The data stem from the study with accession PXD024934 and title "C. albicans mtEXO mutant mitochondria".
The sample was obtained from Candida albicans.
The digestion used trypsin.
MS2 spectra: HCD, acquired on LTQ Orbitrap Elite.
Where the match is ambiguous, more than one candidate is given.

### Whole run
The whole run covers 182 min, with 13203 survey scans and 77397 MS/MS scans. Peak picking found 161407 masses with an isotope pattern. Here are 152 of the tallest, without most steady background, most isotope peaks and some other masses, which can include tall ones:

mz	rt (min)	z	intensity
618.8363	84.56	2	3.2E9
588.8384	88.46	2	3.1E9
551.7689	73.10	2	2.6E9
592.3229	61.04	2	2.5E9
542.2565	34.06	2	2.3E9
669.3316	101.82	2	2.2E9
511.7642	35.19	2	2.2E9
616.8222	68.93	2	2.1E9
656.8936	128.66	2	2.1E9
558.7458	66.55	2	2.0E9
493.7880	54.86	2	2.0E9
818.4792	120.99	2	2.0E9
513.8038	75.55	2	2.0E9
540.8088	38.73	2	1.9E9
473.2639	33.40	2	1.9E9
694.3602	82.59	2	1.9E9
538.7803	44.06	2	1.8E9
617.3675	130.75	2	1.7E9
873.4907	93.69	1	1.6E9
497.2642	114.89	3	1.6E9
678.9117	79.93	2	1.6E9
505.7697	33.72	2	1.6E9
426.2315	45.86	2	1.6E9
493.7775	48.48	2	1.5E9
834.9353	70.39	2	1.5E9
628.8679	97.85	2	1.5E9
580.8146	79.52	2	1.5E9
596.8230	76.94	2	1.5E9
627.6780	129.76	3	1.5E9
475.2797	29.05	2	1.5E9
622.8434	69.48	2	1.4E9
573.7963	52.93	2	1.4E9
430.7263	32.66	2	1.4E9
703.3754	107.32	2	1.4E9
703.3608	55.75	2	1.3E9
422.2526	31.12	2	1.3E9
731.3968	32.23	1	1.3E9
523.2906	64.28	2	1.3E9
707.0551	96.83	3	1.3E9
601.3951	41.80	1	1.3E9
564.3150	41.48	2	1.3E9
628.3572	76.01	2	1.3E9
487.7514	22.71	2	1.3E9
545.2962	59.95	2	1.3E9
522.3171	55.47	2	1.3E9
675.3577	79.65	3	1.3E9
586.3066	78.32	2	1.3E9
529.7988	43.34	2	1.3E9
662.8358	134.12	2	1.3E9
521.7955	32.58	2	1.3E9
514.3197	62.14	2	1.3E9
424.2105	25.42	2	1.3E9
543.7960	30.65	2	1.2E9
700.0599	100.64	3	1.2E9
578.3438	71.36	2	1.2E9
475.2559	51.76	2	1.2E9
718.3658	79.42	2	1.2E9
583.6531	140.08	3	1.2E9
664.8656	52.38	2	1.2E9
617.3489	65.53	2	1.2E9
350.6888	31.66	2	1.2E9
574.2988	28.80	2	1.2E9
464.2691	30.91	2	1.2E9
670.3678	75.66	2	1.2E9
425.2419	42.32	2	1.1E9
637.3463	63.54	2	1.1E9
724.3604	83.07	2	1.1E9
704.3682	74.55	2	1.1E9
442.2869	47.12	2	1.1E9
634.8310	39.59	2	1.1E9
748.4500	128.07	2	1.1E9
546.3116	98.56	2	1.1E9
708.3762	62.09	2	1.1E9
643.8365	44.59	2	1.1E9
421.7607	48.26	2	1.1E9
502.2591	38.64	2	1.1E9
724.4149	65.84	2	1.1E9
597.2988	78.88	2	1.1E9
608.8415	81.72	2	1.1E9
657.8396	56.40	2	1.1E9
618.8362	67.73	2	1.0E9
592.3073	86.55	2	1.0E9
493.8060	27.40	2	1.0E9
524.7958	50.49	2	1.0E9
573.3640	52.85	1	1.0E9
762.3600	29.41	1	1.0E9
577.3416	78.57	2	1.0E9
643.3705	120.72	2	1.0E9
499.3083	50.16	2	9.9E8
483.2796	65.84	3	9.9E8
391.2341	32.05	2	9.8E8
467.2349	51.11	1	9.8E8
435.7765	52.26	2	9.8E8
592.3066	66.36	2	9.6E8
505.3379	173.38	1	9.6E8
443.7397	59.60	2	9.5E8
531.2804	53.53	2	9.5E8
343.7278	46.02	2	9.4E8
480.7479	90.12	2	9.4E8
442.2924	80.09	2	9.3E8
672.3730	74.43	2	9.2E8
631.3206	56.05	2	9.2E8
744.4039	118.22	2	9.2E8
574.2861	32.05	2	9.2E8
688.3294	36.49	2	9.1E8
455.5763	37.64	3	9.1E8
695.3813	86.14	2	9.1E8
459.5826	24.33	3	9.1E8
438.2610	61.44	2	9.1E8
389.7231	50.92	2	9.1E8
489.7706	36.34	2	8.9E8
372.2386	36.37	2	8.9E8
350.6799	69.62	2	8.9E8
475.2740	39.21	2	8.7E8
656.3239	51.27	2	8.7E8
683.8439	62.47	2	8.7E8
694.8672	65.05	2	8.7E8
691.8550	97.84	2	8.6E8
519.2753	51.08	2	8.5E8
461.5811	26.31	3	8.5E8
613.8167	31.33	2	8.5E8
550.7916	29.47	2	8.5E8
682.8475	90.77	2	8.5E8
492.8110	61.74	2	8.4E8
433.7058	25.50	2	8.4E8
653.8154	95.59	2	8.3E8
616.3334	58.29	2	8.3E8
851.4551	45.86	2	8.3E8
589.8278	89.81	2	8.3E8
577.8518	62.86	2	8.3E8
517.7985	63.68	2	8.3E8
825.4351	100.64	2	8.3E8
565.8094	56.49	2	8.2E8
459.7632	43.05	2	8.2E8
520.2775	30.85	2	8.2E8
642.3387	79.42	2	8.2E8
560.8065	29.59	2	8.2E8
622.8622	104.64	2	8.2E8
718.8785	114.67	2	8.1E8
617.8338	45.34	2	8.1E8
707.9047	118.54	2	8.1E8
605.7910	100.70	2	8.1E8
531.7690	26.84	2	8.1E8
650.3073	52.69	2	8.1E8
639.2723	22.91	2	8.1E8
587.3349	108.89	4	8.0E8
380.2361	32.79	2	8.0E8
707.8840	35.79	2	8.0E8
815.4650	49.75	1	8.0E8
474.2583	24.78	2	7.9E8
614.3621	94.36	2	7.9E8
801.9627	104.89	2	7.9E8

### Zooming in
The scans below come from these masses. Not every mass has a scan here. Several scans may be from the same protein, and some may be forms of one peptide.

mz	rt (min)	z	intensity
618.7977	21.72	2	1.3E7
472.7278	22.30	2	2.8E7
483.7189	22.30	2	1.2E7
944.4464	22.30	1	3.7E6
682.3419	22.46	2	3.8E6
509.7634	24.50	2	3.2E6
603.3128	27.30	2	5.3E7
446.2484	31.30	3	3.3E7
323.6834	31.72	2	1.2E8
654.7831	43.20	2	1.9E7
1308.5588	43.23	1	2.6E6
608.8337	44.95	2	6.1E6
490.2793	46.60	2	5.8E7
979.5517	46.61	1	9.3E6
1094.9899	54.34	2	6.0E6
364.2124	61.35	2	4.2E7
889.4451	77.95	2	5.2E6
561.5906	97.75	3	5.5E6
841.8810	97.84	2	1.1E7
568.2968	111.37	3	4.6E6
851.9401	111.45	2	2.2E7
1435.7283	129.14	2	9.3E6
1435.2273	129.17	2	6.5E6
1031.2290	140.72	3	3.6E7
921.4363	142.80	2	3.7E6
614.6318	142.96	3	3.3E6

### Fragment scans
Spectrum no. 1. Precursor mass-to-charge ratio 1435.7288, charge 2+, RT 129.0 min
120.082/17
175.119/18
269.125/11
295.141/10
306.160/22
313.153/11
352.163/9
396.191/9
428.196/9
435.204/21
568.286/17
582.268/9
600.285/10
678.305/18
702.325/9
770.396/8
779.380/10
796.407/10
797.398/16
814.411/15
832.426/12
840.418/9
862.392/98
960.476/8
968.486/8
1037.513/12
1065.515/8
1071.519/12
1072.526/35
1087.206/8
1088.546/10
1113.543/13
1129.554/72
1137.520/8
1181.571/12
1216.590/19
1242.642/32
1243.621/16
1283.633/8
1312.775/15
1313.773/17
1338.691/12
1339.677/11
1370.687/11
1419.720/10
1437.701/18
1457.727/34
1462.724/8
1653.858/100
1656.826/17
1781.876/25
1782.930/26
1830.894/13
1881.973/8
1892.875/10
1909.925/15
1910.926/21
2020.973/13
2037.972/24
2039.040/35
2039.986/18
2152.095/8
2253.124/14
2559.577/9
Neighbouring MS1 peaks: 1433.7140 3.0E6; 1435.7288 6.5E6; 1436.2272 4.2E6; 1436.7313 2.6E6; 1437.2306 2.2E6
Proposed peptide: TFGPNTTIQQQ(deam)PVSQLGPLPSGWEMR
Certainty: about even
Alternative assignments: TFGPNTTIQQQPVSQLGPLPSGWEMR selected as M+1 [less likely]; TFGPNTTIQQ(deam)QPVSQLGPLPSGWEMR [less likely]
The 1 Da shift has two readings: isotope or deamidation.
Source protein: E3 ubiquitin-protein ligase (RSP5, Q59Y21)
Peak assignments (best match):
120.082	immonium F
175.119	y1
269.125	int GPN
295.141	int PNT-H2O
306.160	y2
313.153	int PNT
428.196	int PSGW
435.204	y3
600.285	b6-H2O
678.305	y5
770.396	y14-NH3(2+)
814.411	b8-H2O
832.426	b8
862.392	y7
960.476	b9
1071.519	b10-NH3
1072.526	y9
1088.546	b10
1129.554	y10
1242.642	y11
1370.687	y12
1457.727	y13
1653.858	y15
1781.876	b17-NH3
1910.926	y17
2020.973	y18-H2O
2039.040	y18
2152.095	y19
2253.124	y20

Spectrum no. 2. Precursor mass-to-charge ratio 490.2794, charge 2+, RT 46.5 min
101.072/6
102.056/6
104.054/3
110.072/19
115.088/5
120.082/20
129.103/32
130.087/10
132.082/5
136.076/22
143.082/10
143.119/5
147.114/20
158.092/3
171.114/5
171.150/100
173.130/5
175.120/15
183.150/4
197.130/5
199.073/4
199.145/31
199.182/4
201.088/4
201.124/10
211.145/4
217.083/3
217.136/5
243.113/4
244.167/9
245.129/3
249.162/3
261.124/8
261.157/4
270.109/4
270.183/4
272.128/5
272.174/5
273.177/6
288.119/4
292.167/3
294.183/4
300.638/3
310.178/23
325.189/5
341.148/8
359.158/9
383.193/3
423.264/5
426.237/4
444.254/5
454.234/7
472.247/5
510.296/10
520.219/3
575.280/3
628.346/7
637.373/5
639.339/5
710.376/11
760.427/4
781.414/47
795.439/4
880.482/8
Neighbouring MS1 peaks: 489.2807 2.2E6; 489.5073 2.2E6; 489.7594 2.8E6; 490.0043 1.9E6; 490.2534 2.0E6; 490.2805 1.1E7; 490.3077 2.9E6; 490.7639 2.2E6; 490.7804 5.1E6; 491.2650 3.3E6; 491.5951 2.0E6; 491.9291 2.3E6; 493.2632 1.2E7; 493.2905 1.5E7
Proposed peptide: VVAAESLYK
Certainty: almost certain
Source protein: E3 ubiquitin-protein ligase (RSP5, Q59Y21)
Peak assignments:
102.056	immonium E
115.088	int AA-CO
129.103	y1-H2O
130.087	y1-NH3
136.076	immonium Y
143.082	int AA
143.119	int VA-CO
147.114	y1
171.114	int VA
171.150	a2
173.130	int SL-CO
199.073	int ES-H2O
199.145	b2
201.088	int AE
201.124	int SL
217.083	int ES
270.109	int AES-H2O
270.183	b3
272.128	int AAE
288.119	int AES
292.167	y2-H2O
310.178	y2
359.158	int AAES
423.264	y3
510.296	y4
639.339	y5
710.376	y6
781.414	y7
880.482	y8

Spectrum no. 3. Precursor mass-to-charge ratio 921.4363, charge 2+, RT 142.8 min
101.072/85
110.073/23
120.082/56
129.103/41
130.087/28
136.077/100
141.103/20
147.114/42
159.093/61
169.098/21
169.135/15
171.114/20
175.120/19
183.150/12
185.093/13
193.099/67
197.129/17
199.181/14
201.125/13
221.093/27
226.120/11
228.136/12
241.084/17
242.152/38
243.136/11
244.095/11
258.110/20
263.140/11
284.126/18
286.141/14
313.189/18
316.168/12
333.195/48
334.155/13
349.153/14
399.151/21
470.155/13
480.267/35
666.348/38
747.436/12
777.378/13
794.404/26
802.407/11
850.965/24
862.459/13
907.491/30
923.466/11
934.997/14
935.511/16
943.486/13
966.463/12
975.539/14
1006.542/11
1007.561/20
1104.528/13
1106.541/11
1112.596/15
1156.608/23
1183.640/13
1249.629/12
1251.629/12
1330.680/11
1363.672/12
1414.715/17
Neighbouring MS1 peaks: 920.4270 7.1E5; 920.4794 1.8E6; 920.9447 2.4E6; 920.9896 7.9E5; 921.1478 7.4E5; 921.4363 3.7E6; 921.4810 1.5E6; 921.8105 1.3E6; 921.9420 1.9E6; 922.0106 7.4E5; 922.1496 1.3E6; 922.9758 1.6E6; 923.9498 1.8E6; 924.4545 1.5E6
Proposed peptide: GYQENDQVIQWFWK selected as M+1
Certainty: more likely than not
Alternative assignments: GYQEN(deam)DQVIQWFWK [less likely]
The 1 Da shift has two readings: isotope or deamidation.
Source protein: E3 ubiquitin-protein ligase (RSP5, Q59Y21)
Peak assignments (best match):
101.072	immonium Q
120.082	immonium F
129.103	y1-H2O
130.087	y1-NH3
136.077	immonium Y
147.114	y1
159.093	immonium W
193.099	a2
221.093	b2
228.136	int QV
242.152	int IQ
244.095	int EN
258.110	int QE
316.168	y2-NH3
333.195	y2
334.155	int WF
349.153	b3
480.267	y3
666.348	y4
777.378	y5-NH3
794.404	y5
907.491	y6
1249.629	y9
1363.672	y10

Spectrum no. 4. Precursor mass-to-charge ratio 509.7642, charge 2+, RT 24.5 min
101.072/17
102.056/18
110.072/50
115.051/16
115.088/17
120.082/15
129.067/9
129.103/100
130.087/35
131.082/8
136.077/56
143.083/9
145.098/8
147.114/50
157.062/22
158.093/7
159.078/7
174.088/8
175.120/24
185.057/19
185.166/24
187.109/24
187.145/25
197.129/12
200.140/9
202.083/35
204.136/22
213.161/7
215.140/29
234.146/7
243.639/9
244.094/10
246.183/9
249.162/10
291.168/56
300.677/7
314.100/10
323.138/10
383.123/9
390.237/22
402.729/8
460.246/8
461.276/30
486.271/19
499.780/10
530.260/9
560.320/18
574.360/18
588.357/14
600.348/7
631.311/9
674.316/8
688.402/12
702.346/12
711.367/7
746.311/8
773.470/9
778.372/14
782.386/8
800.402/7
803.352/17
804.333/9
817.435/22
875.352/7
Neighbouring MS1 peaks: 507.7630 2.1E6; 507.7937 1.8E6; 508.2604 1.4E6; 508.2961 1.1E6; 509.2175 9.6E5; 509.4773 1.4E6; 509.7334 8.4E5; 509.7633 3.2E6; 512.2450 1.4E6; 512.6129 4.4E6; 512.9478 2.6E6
Proposed peptide: SNENLAVSGK
Certainty: almost certain
Source protein: E3 ubiquitin-protein ligase (RSP5, Q59Y21)
Peak assignments:
102.056	immonium E
129.103	y1-H2O
130.087	y1-NH3
147.114	y1
174.088	a2
185.057	b2-NH3
187.109	y2-NH3
202.083	b2
204.136	y2
291.168	y3
314.100	b3-NH3
390.237	y4
461.276	y5
574.360	y6
688.402	y7

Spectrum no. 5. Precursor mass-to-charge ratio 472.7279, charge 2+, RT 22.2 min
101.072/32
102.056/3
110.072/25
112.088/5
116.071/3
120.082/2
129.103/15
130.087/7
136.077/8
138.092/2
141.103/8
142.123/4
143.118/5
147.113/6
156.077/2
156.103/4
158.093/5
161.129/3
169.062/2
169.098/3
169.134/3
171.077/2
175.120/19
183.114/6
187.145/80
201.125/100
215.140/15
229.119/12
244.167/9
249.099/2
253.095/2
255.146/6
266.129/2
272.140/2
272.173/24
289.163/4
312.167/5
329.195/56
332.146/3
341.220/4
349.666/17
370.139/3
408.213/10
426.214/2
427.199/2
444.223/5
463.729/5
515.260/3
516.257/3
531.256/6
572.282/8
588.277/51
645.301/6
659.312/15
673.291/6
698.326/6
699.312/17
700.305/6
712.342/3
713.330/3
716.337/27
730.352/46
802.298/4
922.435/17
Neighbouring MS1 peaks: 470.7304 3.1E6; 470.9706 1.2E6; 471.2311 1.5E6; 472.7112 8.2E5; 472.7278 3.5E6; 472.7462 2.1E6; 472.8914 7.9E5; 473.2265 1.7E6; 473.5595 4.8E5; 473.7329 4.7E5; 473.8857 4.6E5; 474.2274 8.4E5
Proposed peptide: DLQGSDGPR
Certainty: almost certain
Source protein: E3 ubiquitin-protein ligase (RSP5, Q59Y21)
Peak assignments:
101.072	immonium Q
112.088	immonium R-NH3
158.093	y1-NH3
175.120	y1
201.125	a2
229.119	b2
255.146	y2-NH3
266.129	y5(2+)
272.173	y2
312.167	y3-NH3
329.195	y3
349.666	y7-H2O(2+)
426.214	y4-H2O
427.199	y4-NH3
444.223	y4
531.256	y5
588.277	y6
698.326	y7-H2O
699.312	y7-NH3
716.337	y7
Looks chimeric with: TIASGPENR, charge 2, m/z 472.75; its peaks: b2 215.140, y2 289.163, y4 515.260, y5 572.282, y6 659.312, y7 730.352

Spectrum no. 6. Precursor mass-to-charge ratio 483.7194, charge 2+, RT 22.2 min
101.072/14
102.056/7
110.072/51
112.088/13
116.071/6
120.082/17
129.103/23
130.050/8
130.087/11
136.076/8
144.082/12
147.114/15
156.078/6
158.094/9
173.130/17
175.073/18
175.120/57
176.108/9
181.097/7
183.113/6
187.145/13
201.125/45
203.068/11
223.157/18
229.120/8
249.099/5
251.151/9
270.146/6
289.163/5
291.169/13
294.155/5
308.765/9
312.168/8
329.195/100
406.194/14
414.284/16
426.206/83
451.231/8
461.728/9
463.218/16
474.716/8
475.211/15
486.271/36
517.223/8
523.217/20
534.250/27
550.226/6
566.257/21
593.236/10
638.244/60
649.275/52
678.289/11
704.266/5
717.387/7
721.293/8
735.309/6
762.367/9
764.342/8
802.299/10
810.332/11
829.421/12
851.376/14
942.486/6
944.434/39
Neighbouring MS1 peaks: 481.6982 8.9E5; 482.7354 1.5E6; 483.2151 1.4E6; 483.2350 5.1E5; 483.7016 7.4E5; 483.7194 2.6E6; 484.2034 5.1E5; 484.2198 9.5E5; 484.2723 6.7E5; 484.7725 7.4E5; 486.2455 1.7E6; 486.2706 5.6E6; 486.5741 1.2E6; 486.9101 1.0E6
Proposed peptide: DLQGSDGPR with a sodium ion in place of a proton (+21.982 Da); the site is not settled
Certainty: more likely than not
Source protein: E3 ubiquitin-protein ligase (RSP5, Q59Y21), if the peptide is right
Peak assignments:
101.072	immonium Q
112.088	immonium R-NH3
158.094	y1-NH3
175.120	y1
312.168	y3-NH3
329.195	y3
474.716	prec-H2O(2+)
475.211	prec-NH3(2+)
523.217	b5
638.244	b6
829.421	y8

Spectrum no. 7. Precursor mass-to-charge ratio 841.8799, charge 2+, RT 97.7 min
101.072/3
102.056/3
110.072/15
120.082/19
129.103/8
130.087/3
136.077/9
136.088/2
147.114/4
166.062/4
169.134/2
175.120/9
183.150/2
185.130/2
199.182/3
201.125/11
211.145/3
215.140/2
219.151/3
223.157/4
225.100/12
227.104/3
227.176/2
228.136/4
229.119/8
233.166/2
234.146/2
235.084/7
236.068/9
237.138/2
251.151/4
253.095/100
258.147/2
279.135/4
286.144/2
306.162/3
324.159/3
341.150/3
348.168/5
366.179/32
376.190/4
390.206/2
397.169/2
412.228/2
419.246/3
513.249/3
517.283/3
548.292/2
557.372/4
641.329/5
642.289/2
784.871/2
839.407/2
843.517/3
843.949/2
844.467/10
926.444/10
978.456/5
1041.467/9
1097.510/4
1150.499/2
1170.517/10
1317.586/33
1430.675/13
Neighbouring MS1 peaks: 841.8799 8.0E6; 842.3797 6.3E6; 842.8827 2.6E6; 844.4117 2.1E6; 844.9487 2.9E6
Proposed peptide: DHIFEDSYQEIMR
Certainty: almost certain
Source protein: E3 ubiquitin-protein ligase (RSP5, Q59Y21)
Peak assignments:
101.072	immonium Q
102.056	immonium E
110.072	immonium H
120.082	immonium F
136.077	immonium Y
175.120	y1
223.157	int HI-CO
225.100	a2
235.084	b2-H2O
251.151	int HI
253.095	b2
306.162	y2
348.168	b3-H2O
366.179	b3
390.206	int IFE
419.246	y3
513.249	b4
548.292	y4
642.289	b5
839.407	y6
926.444	y7
1041.467	y8
1170.517	y9
1317.586	y10
1430.675	y11

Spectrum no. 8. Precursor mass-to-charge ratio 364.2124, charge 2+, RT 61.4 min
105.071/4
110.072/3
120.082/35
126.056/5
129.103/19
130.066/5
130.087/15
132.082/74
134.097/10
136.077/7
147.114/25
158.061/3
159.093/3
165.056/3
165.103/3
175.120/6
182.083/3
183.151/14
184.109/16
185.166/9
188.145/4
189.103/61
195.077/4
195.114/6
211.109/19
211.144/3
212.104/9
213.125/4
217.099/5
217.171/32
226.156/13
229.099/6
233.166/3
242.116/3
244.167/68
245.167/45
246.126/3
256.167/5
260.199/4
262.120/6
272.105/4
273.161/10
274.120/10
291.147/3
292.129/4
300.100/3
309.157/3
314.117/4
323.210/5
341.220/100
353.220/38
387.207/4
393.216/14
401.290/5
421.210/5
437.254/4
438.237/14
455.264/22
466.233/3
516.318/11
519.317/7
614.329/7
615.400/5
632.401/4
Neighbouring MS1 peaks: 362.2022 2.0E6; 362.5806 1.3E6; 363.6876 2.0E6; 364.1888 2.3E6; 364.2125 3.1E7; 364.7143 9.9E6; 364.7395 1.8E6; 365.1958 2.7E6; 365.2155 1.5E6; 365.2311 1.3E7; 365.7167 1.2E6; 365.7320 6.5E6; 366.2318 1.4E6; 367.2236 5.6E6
Proposed peptide: no reliable match

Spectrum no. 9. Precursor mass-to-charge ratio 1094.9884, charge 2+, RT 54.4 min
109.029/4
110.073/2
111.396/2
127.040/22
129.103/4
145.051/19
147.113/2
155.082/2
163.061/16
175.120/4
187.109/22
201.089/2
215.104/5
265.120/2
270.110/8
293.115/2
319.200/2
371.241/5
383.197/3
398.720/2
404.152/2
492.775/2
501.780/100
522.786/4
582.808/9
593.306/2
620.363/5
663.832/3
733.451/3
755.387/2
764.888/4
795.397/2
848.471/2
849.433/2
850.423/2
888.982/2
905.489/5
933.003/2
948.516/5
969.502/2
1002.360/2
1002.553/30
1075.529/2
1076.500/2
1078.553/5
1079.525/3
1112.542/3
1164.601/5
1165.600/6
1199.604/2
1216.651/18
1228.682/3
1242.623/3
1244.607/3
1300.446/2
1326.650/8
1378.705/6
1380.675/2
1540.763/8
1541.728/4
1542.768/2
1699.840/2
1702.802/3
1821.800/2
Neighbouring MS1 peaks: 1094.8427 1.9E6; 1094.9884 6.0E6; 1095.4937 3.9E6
Proposed peptide: unknown

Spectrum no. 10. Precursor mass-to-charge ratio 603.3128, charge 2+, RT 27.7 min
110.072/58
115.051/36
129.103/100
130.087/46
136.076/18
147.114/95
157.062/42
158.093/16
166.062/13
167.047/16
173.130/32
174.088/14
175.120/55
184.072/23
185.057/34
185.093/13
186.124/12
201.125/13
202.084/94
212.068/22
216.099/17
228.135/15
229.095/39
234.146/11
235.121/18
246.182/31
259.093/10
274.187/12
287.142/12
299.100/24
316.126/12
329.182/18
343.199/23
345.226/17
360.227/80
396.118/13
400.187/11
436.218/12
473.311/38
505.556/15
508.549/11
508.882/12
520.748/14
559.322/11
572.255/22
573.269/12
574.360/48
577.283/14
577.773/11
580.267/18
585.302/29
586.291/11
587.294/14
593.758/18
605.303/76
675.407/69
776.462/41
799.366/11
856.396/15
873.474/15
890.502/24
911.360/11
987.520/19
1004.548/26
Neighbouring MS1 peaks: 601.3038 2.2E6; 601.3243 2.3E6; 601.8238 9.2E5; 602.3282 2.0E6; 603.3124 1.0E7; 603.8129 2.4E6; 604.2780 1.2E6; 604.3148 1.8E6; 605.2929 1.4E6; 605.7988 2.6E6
Proposed peptide: SNNNTTTINVK
Certainty: almost certain
Source protein: E3 ubiquitin-protein ligase (RSP5, Q59Y21)
Peak assignments:
129.103	y1-H2O
130.087	y1-NH3
147.114	y1
174.088	a2
184.072	b2-H2O
185.057	b2-NH3
202.084	b2
216.099	int NT
228.135	int IN
229.095	int NN
246.182	y2
299.100	b3-NH3
316.126	b3
329.182	int TIN
343.199	y3-NH3
360.227	y3
473.311	y4
574.360	y5
675.407	y6
776.462	y7
873.474	y8-NH3
890.502	y8
987.520	y9-NH3
1004.548	y9

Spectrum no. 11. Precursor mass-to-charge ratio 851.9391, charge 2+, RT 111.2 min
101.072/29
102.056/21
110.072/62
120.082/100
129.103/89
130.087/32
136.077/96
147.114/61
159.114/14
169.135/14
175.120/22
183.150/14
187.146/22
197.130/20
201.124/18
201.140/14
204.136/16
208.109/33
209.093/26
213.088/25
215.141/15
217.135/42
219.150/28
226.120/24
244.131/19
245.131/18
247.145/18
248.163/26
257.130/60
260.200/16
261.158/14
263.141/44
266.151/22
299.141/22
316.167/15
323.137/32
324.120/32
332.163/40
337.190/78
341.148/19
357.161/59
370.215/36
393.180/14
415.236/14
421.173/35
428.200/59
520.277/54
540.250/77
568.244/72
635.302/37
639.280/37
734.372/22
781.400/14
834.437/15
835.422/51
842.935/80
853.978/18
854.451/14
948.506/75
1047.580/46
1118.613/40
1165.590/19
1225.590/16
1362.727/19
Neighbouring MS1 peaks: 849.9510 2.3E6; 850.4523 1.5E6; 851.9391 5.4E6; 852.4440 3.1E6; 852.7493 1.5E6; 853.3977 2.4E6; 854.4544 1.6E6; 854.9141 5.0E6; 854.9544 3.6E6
Proposed peptide: QPDPFAVLTVDGSQTK
Certainty: almost certain
Source protein: E3 ubiquitin-protein ligase (RSP5, Q59Y21)
Peak assignments:
101.072	a1
120.082	immonium F
129.103	y1-H2O
130.087	y1-NH3
147.114	y1
187.146	int LT-CO
197.130	int LT-H2O
201.124	int TV
208.109	b2-H2O
209.093	b2-NH3
213.088	int PD
215.141	int LT
217.135	int PF-CO
226.120	b2
245.131	int PF
248.163	y2
316.167	int PFA
323.137	b3-H2O
324.120	b3-NH3
341.148	b3
415.236	int PFAV
421.173	b4-NH3
520.277	y5
568.244	b5-NH3
635.302	y6
639.280	b6-NH3
734.372	y7
835.422	y8
842.935	prec-H2O(2+)
948.506	y9
1047.580	y10
1118.613	y11
1165.590	b11-H2O
1362.727	y13

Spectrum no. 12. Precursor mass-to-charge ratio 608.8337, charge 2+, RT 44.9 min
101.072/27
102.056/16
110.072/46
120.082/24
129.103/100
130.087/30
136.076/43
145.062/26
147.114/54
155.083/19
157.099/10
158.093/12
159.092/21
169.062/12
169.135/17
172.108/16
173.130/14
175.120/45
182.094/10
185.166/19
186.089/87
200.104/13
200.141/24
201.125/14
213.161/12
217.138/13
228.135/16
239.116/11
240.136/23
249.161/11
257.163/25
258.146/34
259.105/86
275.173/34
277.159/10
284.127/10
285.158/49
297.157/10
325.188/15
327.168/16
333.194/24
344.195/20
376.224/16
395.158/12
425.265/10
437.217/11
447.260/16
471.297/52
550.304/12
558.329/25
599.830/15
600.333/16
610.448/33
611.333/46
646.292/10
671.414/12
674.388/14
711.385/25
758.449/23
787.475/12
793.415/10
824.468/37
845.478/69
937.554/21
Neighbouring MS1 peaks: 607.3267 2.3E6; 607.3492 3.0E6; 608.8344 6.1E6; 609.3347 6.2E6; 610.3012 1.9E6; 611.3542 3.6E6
Proposed peptide: SGNISSISPVQK
Certainty: almost certain
Source protein: CUE domain-containing protein (CAALFM_C207860WA, A0A1D8PI66)
Peak assignments:
101.072	immonium Q
129.103	y1-H2O
130.087	y1-NH3
145.062	b2
147.114	y1
257.163	y2-H2O
258.146	y2-NH3
259.105	b3
275.173	y2
285.158	int GNI
325.188	int PVQ
471.297	y4
558.329	y5
599.830	prec-H2O(2+)
600.333	prec-H2O(2+) M+1
671.414	y6
758.449	y7
845.478	y8

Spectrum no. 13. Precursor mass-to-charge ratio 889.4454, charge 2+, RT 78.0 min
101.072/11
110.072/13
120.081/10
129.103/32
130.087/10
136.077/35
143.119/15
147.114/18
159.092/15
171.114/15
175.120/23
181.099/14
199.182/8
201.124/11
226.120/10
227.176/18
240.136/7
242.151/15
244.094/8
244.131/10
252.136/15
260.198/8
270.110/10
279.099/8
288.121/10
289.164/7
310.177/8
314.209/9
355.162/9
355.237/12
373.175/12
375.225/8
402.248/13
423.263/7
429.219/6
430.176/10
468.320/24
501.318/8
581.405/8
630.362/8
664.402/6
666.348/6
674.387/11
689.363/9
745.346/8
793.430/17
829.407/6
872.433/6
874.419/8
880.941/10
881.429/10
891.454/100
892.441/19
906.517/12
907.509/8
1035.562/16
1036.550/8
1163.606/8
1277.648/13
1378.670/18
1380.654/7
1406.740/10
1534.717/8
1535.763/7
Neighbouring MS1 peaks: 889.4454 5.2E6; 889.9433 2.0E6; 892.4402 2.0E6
Proposed peptide: DKEQNQELYEVLNR
Certainty: almost certain
Source protein: Phospholipid-transporting ATPase (NEO1, A0A1D8PDD2)
Peak assignments:
101.072	immonium Q
136.077	immonium Y
175.120	y1
226.120	b2-H2O
244.131	b2
289.164	y2
355.162	b3-H2O
373.175	b3
402.248	y3
501.318	y4
630.362	y5
793.430	y6
880.941	prec-NH3(2+)
906.517	y7
1035.562	y8
1163.606	y9
1277.648	y10

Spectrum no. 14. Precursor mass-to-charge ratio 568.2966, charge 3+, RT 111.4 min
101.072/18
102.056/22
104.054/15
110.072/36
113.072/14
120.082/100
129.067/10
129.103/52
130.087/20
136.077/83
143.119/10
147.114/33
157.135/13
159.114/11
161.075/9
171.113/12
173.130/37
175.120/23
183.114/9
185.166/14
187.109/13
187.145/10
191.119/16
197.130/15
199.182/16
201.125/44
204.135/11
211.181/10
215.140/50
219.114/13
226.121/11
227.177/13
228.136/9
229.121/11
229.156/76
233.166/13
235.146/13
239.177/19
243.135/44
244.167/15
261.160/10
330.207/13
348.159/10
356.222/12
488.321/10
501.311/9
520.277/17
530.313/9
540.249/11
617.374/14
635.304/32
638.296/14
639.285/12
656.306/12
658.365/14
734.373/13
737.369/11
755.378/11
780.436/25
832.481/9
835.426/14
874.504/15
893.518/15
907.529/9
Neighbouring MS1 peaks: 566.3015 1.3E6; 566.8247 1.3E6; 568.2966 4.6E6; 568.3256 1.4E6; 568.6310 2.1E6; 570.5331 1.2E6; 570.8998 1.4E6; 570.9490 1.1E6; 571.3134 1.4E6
The same neutral mass as scan 11, at another charge and at about the same time. The peaks in common include that scan's b2, y1, y5, y6, y7 and y8.
Proposed peptide: QPDPFAVLTVDGSQTK
Certainty: almost certain
Source protein: E3 ubiquitin-protein ligase (RSP5, Q59Y21)
Peak assignments:
101.072	a1
120.082	immonium F
129.103	y1-H2O
130.087	y1-NH3
147.114	y1
226.121	b2
520.277	y5
635.304	y6
638.296	b6-H2O
639.285	b6-NH3
656.306	b6
734.373	y7
737.369	b7-H2O
755.378	b7
835.426	y8

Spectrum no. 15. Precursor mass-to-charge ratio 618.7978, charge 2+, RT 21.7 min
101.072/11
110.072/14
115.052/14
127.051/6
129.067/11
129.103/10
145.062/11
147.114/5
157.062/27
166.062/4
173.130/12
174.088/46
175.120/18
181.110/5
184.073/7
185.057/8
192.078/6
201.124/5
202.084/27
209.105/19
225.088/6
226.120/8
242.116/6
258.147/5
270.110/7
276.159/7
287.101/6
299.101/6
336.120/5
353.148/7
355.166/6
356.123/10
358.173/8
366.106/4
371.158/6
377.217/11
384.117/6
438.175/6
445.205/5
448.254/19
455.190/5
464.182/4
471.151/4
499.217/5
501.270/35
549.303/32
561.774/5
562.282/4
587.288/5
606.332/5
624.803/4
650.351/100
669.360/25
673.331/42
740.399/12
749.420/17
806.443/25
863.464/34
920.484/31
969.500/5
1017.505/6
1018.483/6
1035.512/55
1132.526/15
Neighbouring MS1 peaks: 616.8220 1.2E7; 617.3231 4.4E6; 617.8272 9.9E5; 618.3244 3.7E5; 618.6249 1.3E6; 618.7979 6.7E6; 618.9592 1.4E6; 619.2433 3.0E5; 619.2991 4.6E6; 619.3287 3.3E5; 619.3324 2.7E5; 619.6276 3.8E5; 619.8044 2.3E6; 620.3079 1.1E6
Proposed peptide: NSN(deam)GGGVTTATTR
Certainty: almost certain
Source protein: E3 ubiquitin-protein ligase (RSP5, Q59Y21)
Peak assignments:
115.052	int GG
173.130	int VT-CO
174.088	a2
175.120	y1
184.073	b2-H2O
185.057	b2-NH3
201.124	int VT
202.084	b2
258.147	int GVT
287.101	int N(deam)GGG
299.101	b3-H2O
356.123	b4-H2O
377.217	y3
448.254	y4
471.151	b6-NH3
549.303	y5
561.774	y12(2+)
650.351	y6
749.420	y7
806.443	y8
863.464	y9
920.484	y10
1017.505	y11-H2O
1018.483	y11-NH3
1035.512	y11

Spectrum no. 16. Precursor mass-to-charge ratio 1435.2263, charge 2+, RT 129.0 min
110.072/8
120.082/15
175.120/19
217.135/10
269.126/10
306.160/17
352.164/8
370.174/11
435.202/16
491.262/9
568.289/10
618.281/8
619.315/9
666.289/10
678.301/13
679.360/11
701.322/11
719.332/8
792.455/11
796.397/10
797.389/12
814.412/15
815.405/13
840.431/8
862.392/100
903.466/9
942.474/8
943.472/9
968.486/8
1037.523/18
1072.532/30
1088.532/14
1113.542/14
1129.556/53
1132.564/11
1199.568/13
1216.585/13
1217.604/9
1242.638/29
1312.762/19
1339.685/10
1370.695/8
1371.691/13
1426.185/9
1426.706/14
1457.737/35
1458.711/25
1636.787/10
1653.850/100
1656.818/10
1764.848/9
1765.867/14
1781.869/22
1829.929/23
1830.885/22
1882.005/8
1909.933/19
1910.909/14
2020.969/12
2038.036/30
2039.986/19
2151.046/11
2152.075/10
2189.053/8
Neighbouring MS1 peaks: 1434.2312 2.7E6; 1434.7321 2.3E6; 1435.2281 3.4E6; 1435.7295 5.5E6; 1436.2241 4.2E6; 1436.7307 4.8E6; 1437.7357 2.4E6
Proposed peptide: TFGPNTTIQQQPVSQLGPLPSGWEMR
Certainty: almost certain
Source protein: E3 ubiquitin-protein ligase (RSP5, Q59Y21)
Peak assignments:
120.082	immonium F
175.120	y1
269.126	int GPN
306.160	y2
370.174	int GPNT
435.202	y3
618.281	b6
678.301	y5
701.322	b7-H2O
719.332	b7
814.412	b8-H2O
815.405	b8-NH3
862.392	y7
942.474	b9-H2O
943.472	b9-H2O M+1
1072.532	y9
1088.532	b10
1129.556	y10
1199.568	b11-NH3
1216.585	b11
1242.638	y11
1370.695	y12
1371.691	y12 M+1
1426.185	prec-H2O(2+)
1426.706	prec-NH3(2+)
1457.737	y13
1636.787	y15-NH3
1653.850	y15
1764.848	y16-NH3
1781.869	y16
1909.933	y17
2020.969	y18-NH3
2038.036	y18
Looks chimeric with: FPPHTVINMPALSPTMTQGNIQSWAK, charge 2, m/z 1433.73; its peaks: y4 491.262, b6 679.360, y8 903.466, b9 1037.523, y17 1829.929

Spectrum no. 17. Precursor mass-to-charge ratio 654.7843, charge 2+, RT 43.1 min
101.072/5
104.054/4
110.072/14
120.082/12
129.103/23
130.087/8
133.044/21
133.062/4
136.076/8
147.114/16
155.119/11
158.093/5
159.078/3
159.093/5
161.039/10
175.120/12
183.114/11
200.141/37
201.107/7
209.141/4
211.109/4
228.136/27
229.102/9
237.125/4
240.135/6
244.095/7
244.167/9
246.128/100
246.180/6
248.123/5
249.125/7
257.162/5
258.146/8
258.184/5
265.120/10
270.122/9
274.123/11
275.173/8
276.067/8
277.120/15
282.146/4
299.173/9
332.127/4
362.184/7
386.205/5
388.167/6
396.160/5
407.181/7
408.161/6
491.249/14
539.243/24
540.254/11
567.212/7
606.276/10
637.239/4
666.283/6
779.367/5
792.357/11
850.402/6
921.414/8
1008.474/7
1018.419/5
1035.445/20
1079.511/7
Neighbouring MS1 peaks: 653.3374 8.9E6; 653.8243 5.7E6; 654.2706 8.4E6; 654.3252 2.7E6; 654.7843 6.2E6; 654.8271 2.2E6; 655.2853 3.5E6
Proposed peptide: C(cam)INEWDSEQK
Certainty: almost certain
Source protein: E3 ubiquitin-protein ligase (RSP5, Q59Y21)
Peak assignments:
101.072	immonium Q
129.103	y1-H2O
130.087	y1-NH3
133.044	a1
147.114	y1
159.093	immonium W
246.128	a2
257.162	y2-H2O
258.146	y2-NH3
274.123	b2
275.173	y2
386.205	y3-H2O
388.167	b3
491.249	y4
606.276	y5
792.357	y6
1018.419	y8-NH3
1035.445	y8
Looks chimeric with: NLASAALVC(cam)HHN, charge 2, m/z 653.82; its peaks: y1 133.062, b2 228.136, y2 270.122, b3 299.173, y3 407.181, y4 567.212, y5 666.283, y6 779.367, y7 850.402, y9 1008.474, y10 1079.511

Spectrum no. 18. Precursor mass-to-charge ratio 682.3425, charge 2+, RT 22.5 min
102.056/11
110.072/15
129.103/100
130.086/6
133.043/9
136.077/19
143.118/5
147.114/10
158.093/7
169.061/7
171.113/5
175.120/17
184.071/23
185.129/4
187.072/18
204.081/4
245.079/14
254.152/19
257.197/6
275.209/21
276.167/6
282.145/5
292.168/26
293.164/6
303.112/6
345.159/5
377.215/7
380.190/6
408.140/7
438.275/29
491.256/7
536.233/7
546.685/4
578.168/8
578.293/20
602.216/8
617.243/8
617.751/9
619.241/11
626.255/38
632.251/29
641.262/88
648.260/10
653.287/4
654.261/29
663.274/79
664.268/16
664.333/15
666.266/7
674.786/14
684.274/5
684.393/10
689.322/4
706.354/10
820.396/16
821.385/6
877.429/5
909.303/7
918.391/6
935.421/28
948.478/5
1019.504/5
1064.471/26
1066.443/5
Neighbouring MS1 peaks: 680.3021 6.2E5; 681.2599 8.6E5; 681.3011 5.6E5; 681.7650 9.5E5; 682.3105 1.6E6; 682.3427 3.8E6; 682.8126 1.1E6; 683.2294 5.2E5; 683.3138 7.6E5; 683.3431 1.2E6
Proposed peptide: IAC(cam)AATQASQNTK
Certainty: more likely than not
Source protein: Phospholipid-transporting ATPase (NEO1, A0A1D8PDD2), if the peptide is right
Peak assignments:
129.103	y1-H2O
130.086	y1-NH3
133.043	immonium C(cam)
147.114	y1
185.129	b2
345.159	b3
380.190	y7-NH3(2+)
877.429	y8
948.478	y9
1019.504	y10

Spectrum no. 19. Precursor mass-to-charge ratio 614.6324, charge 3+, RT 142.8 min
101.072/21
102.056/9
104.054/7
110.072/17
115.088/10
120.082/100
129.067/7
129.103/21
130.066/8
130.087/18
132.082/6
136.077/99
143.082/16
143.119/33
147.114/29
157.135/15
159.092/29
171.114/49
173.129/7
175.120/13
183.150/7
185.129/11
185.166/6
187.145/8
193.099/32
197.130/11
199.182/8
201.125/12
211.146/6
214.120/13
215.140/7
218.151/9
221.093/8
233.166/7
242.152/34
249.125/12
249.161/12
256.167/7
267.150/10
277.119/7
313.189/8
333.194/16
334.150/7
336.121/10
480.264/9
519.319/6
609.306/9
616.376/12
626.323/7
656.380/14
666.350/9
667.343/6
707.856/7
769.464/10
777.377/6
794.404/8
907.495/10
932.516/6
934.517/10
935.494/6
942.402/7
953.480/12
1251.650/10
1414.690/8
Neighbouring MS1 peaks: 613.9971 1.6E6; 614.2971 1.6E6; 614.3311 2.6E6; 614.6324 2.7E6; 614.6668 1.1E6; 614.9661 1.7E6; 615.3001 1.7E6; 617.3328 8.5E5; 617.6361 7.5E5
Proposed peptide: GYQENDQVIQWFWK selected as M+1
Certainty: highly likely
Source protein: E3 ubiquitin-protein ligase (RSP5, Q59Y21)
Peak assignments:
101.072	immonium Q
102.056	immonium E
120.082	immonium F
129.103	y1-H2O
130.087	y1-NH3
136.077	immonium Y
147.114	y1
159.092	immonium W
193.099	a2
221.093	b2
333.194	y2
480.264	y3
666.350	y4
777.377	y5-NH3
794.404	y5
907.495	y6

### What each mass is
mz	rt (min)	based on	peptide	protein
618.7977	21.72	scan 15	NSN(deam)GGGVTTATTR	RSP5
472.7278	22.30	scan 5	DLQGSDGPR	RSP5
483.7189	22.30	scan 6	DLQGSDGPR with a sodium ion in place of a proton (+21.982 Da) (unlocalised) (uncertain)	RSP5, if the peptide is right
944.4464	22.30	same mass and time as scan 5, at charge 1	DLQGSDGPR	RSP5
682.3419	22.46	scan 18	IAC(cam)AATQASQNTK (uncertain)	NEO1, if the peptide is right
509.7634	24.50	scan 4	SNENLAVSGK	RSP5
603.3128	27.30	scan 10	SNNNTTTINVK	RSP5
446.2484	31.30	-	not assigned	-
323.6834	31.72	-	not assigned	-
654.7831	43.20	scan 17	C(cam)INEWDSEQK	RSP5
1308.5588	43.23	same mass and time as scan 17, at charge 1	C(cam)INEWDSEQK	RSP5
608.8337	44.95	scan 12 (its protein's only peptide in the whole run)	SGNISSISPVQK	CUE domain-containing protein (A0A1D8PI66) (rests on one peptide)
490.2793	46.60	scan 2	VVAAESLYK	RSP5
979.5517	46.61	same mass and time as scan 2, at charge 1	VVAAESLYK	RSP5
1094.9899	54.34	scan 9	not assigned	-
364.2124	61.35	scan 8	not assigned	-
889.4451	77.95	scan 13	DKEQNQELYEVLNR	NEO1
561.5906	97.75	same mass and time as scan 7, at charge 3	DHIFEDSYQEIMR	RSP5
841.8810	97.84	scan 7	DHIFEDSYQEIMR	RSP5
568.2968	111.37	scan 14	QPDPFAVLTVDGSQTK	RSP5
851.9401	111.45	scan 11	QPDPFAVLTVDGSQTK	RSP5
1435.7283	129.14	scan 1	TFGPNTTIQQQ(deam)PVSQLGPLPSGWEMR (uncertain)	RSP5
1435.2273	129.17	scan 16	TFGPNTTIQQQPVSQLGPLPSGWEMR	RSP5
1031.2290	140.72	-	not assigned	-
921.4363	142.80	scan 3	GYQENDQVIQWFWK selected as M+1 (uncertain)	RSP5
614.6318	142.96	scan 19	GYQENDQVIQWFWK selected as M+1	RSP5

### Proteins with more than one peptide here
- Scans 1, 2, 3, 4, 5, 7, 10, 11, 14, 15, 16, 17 and 19: 10 peptides of E3 ubiquitin-protein ligase (RSP5, Q59Y21). These scans cover residues 10-29, 35-50, 124-133, 143-155, 394-419, 485-497, 730-753 and 773-781 of its 832 residues. Scan 6 may belong here too.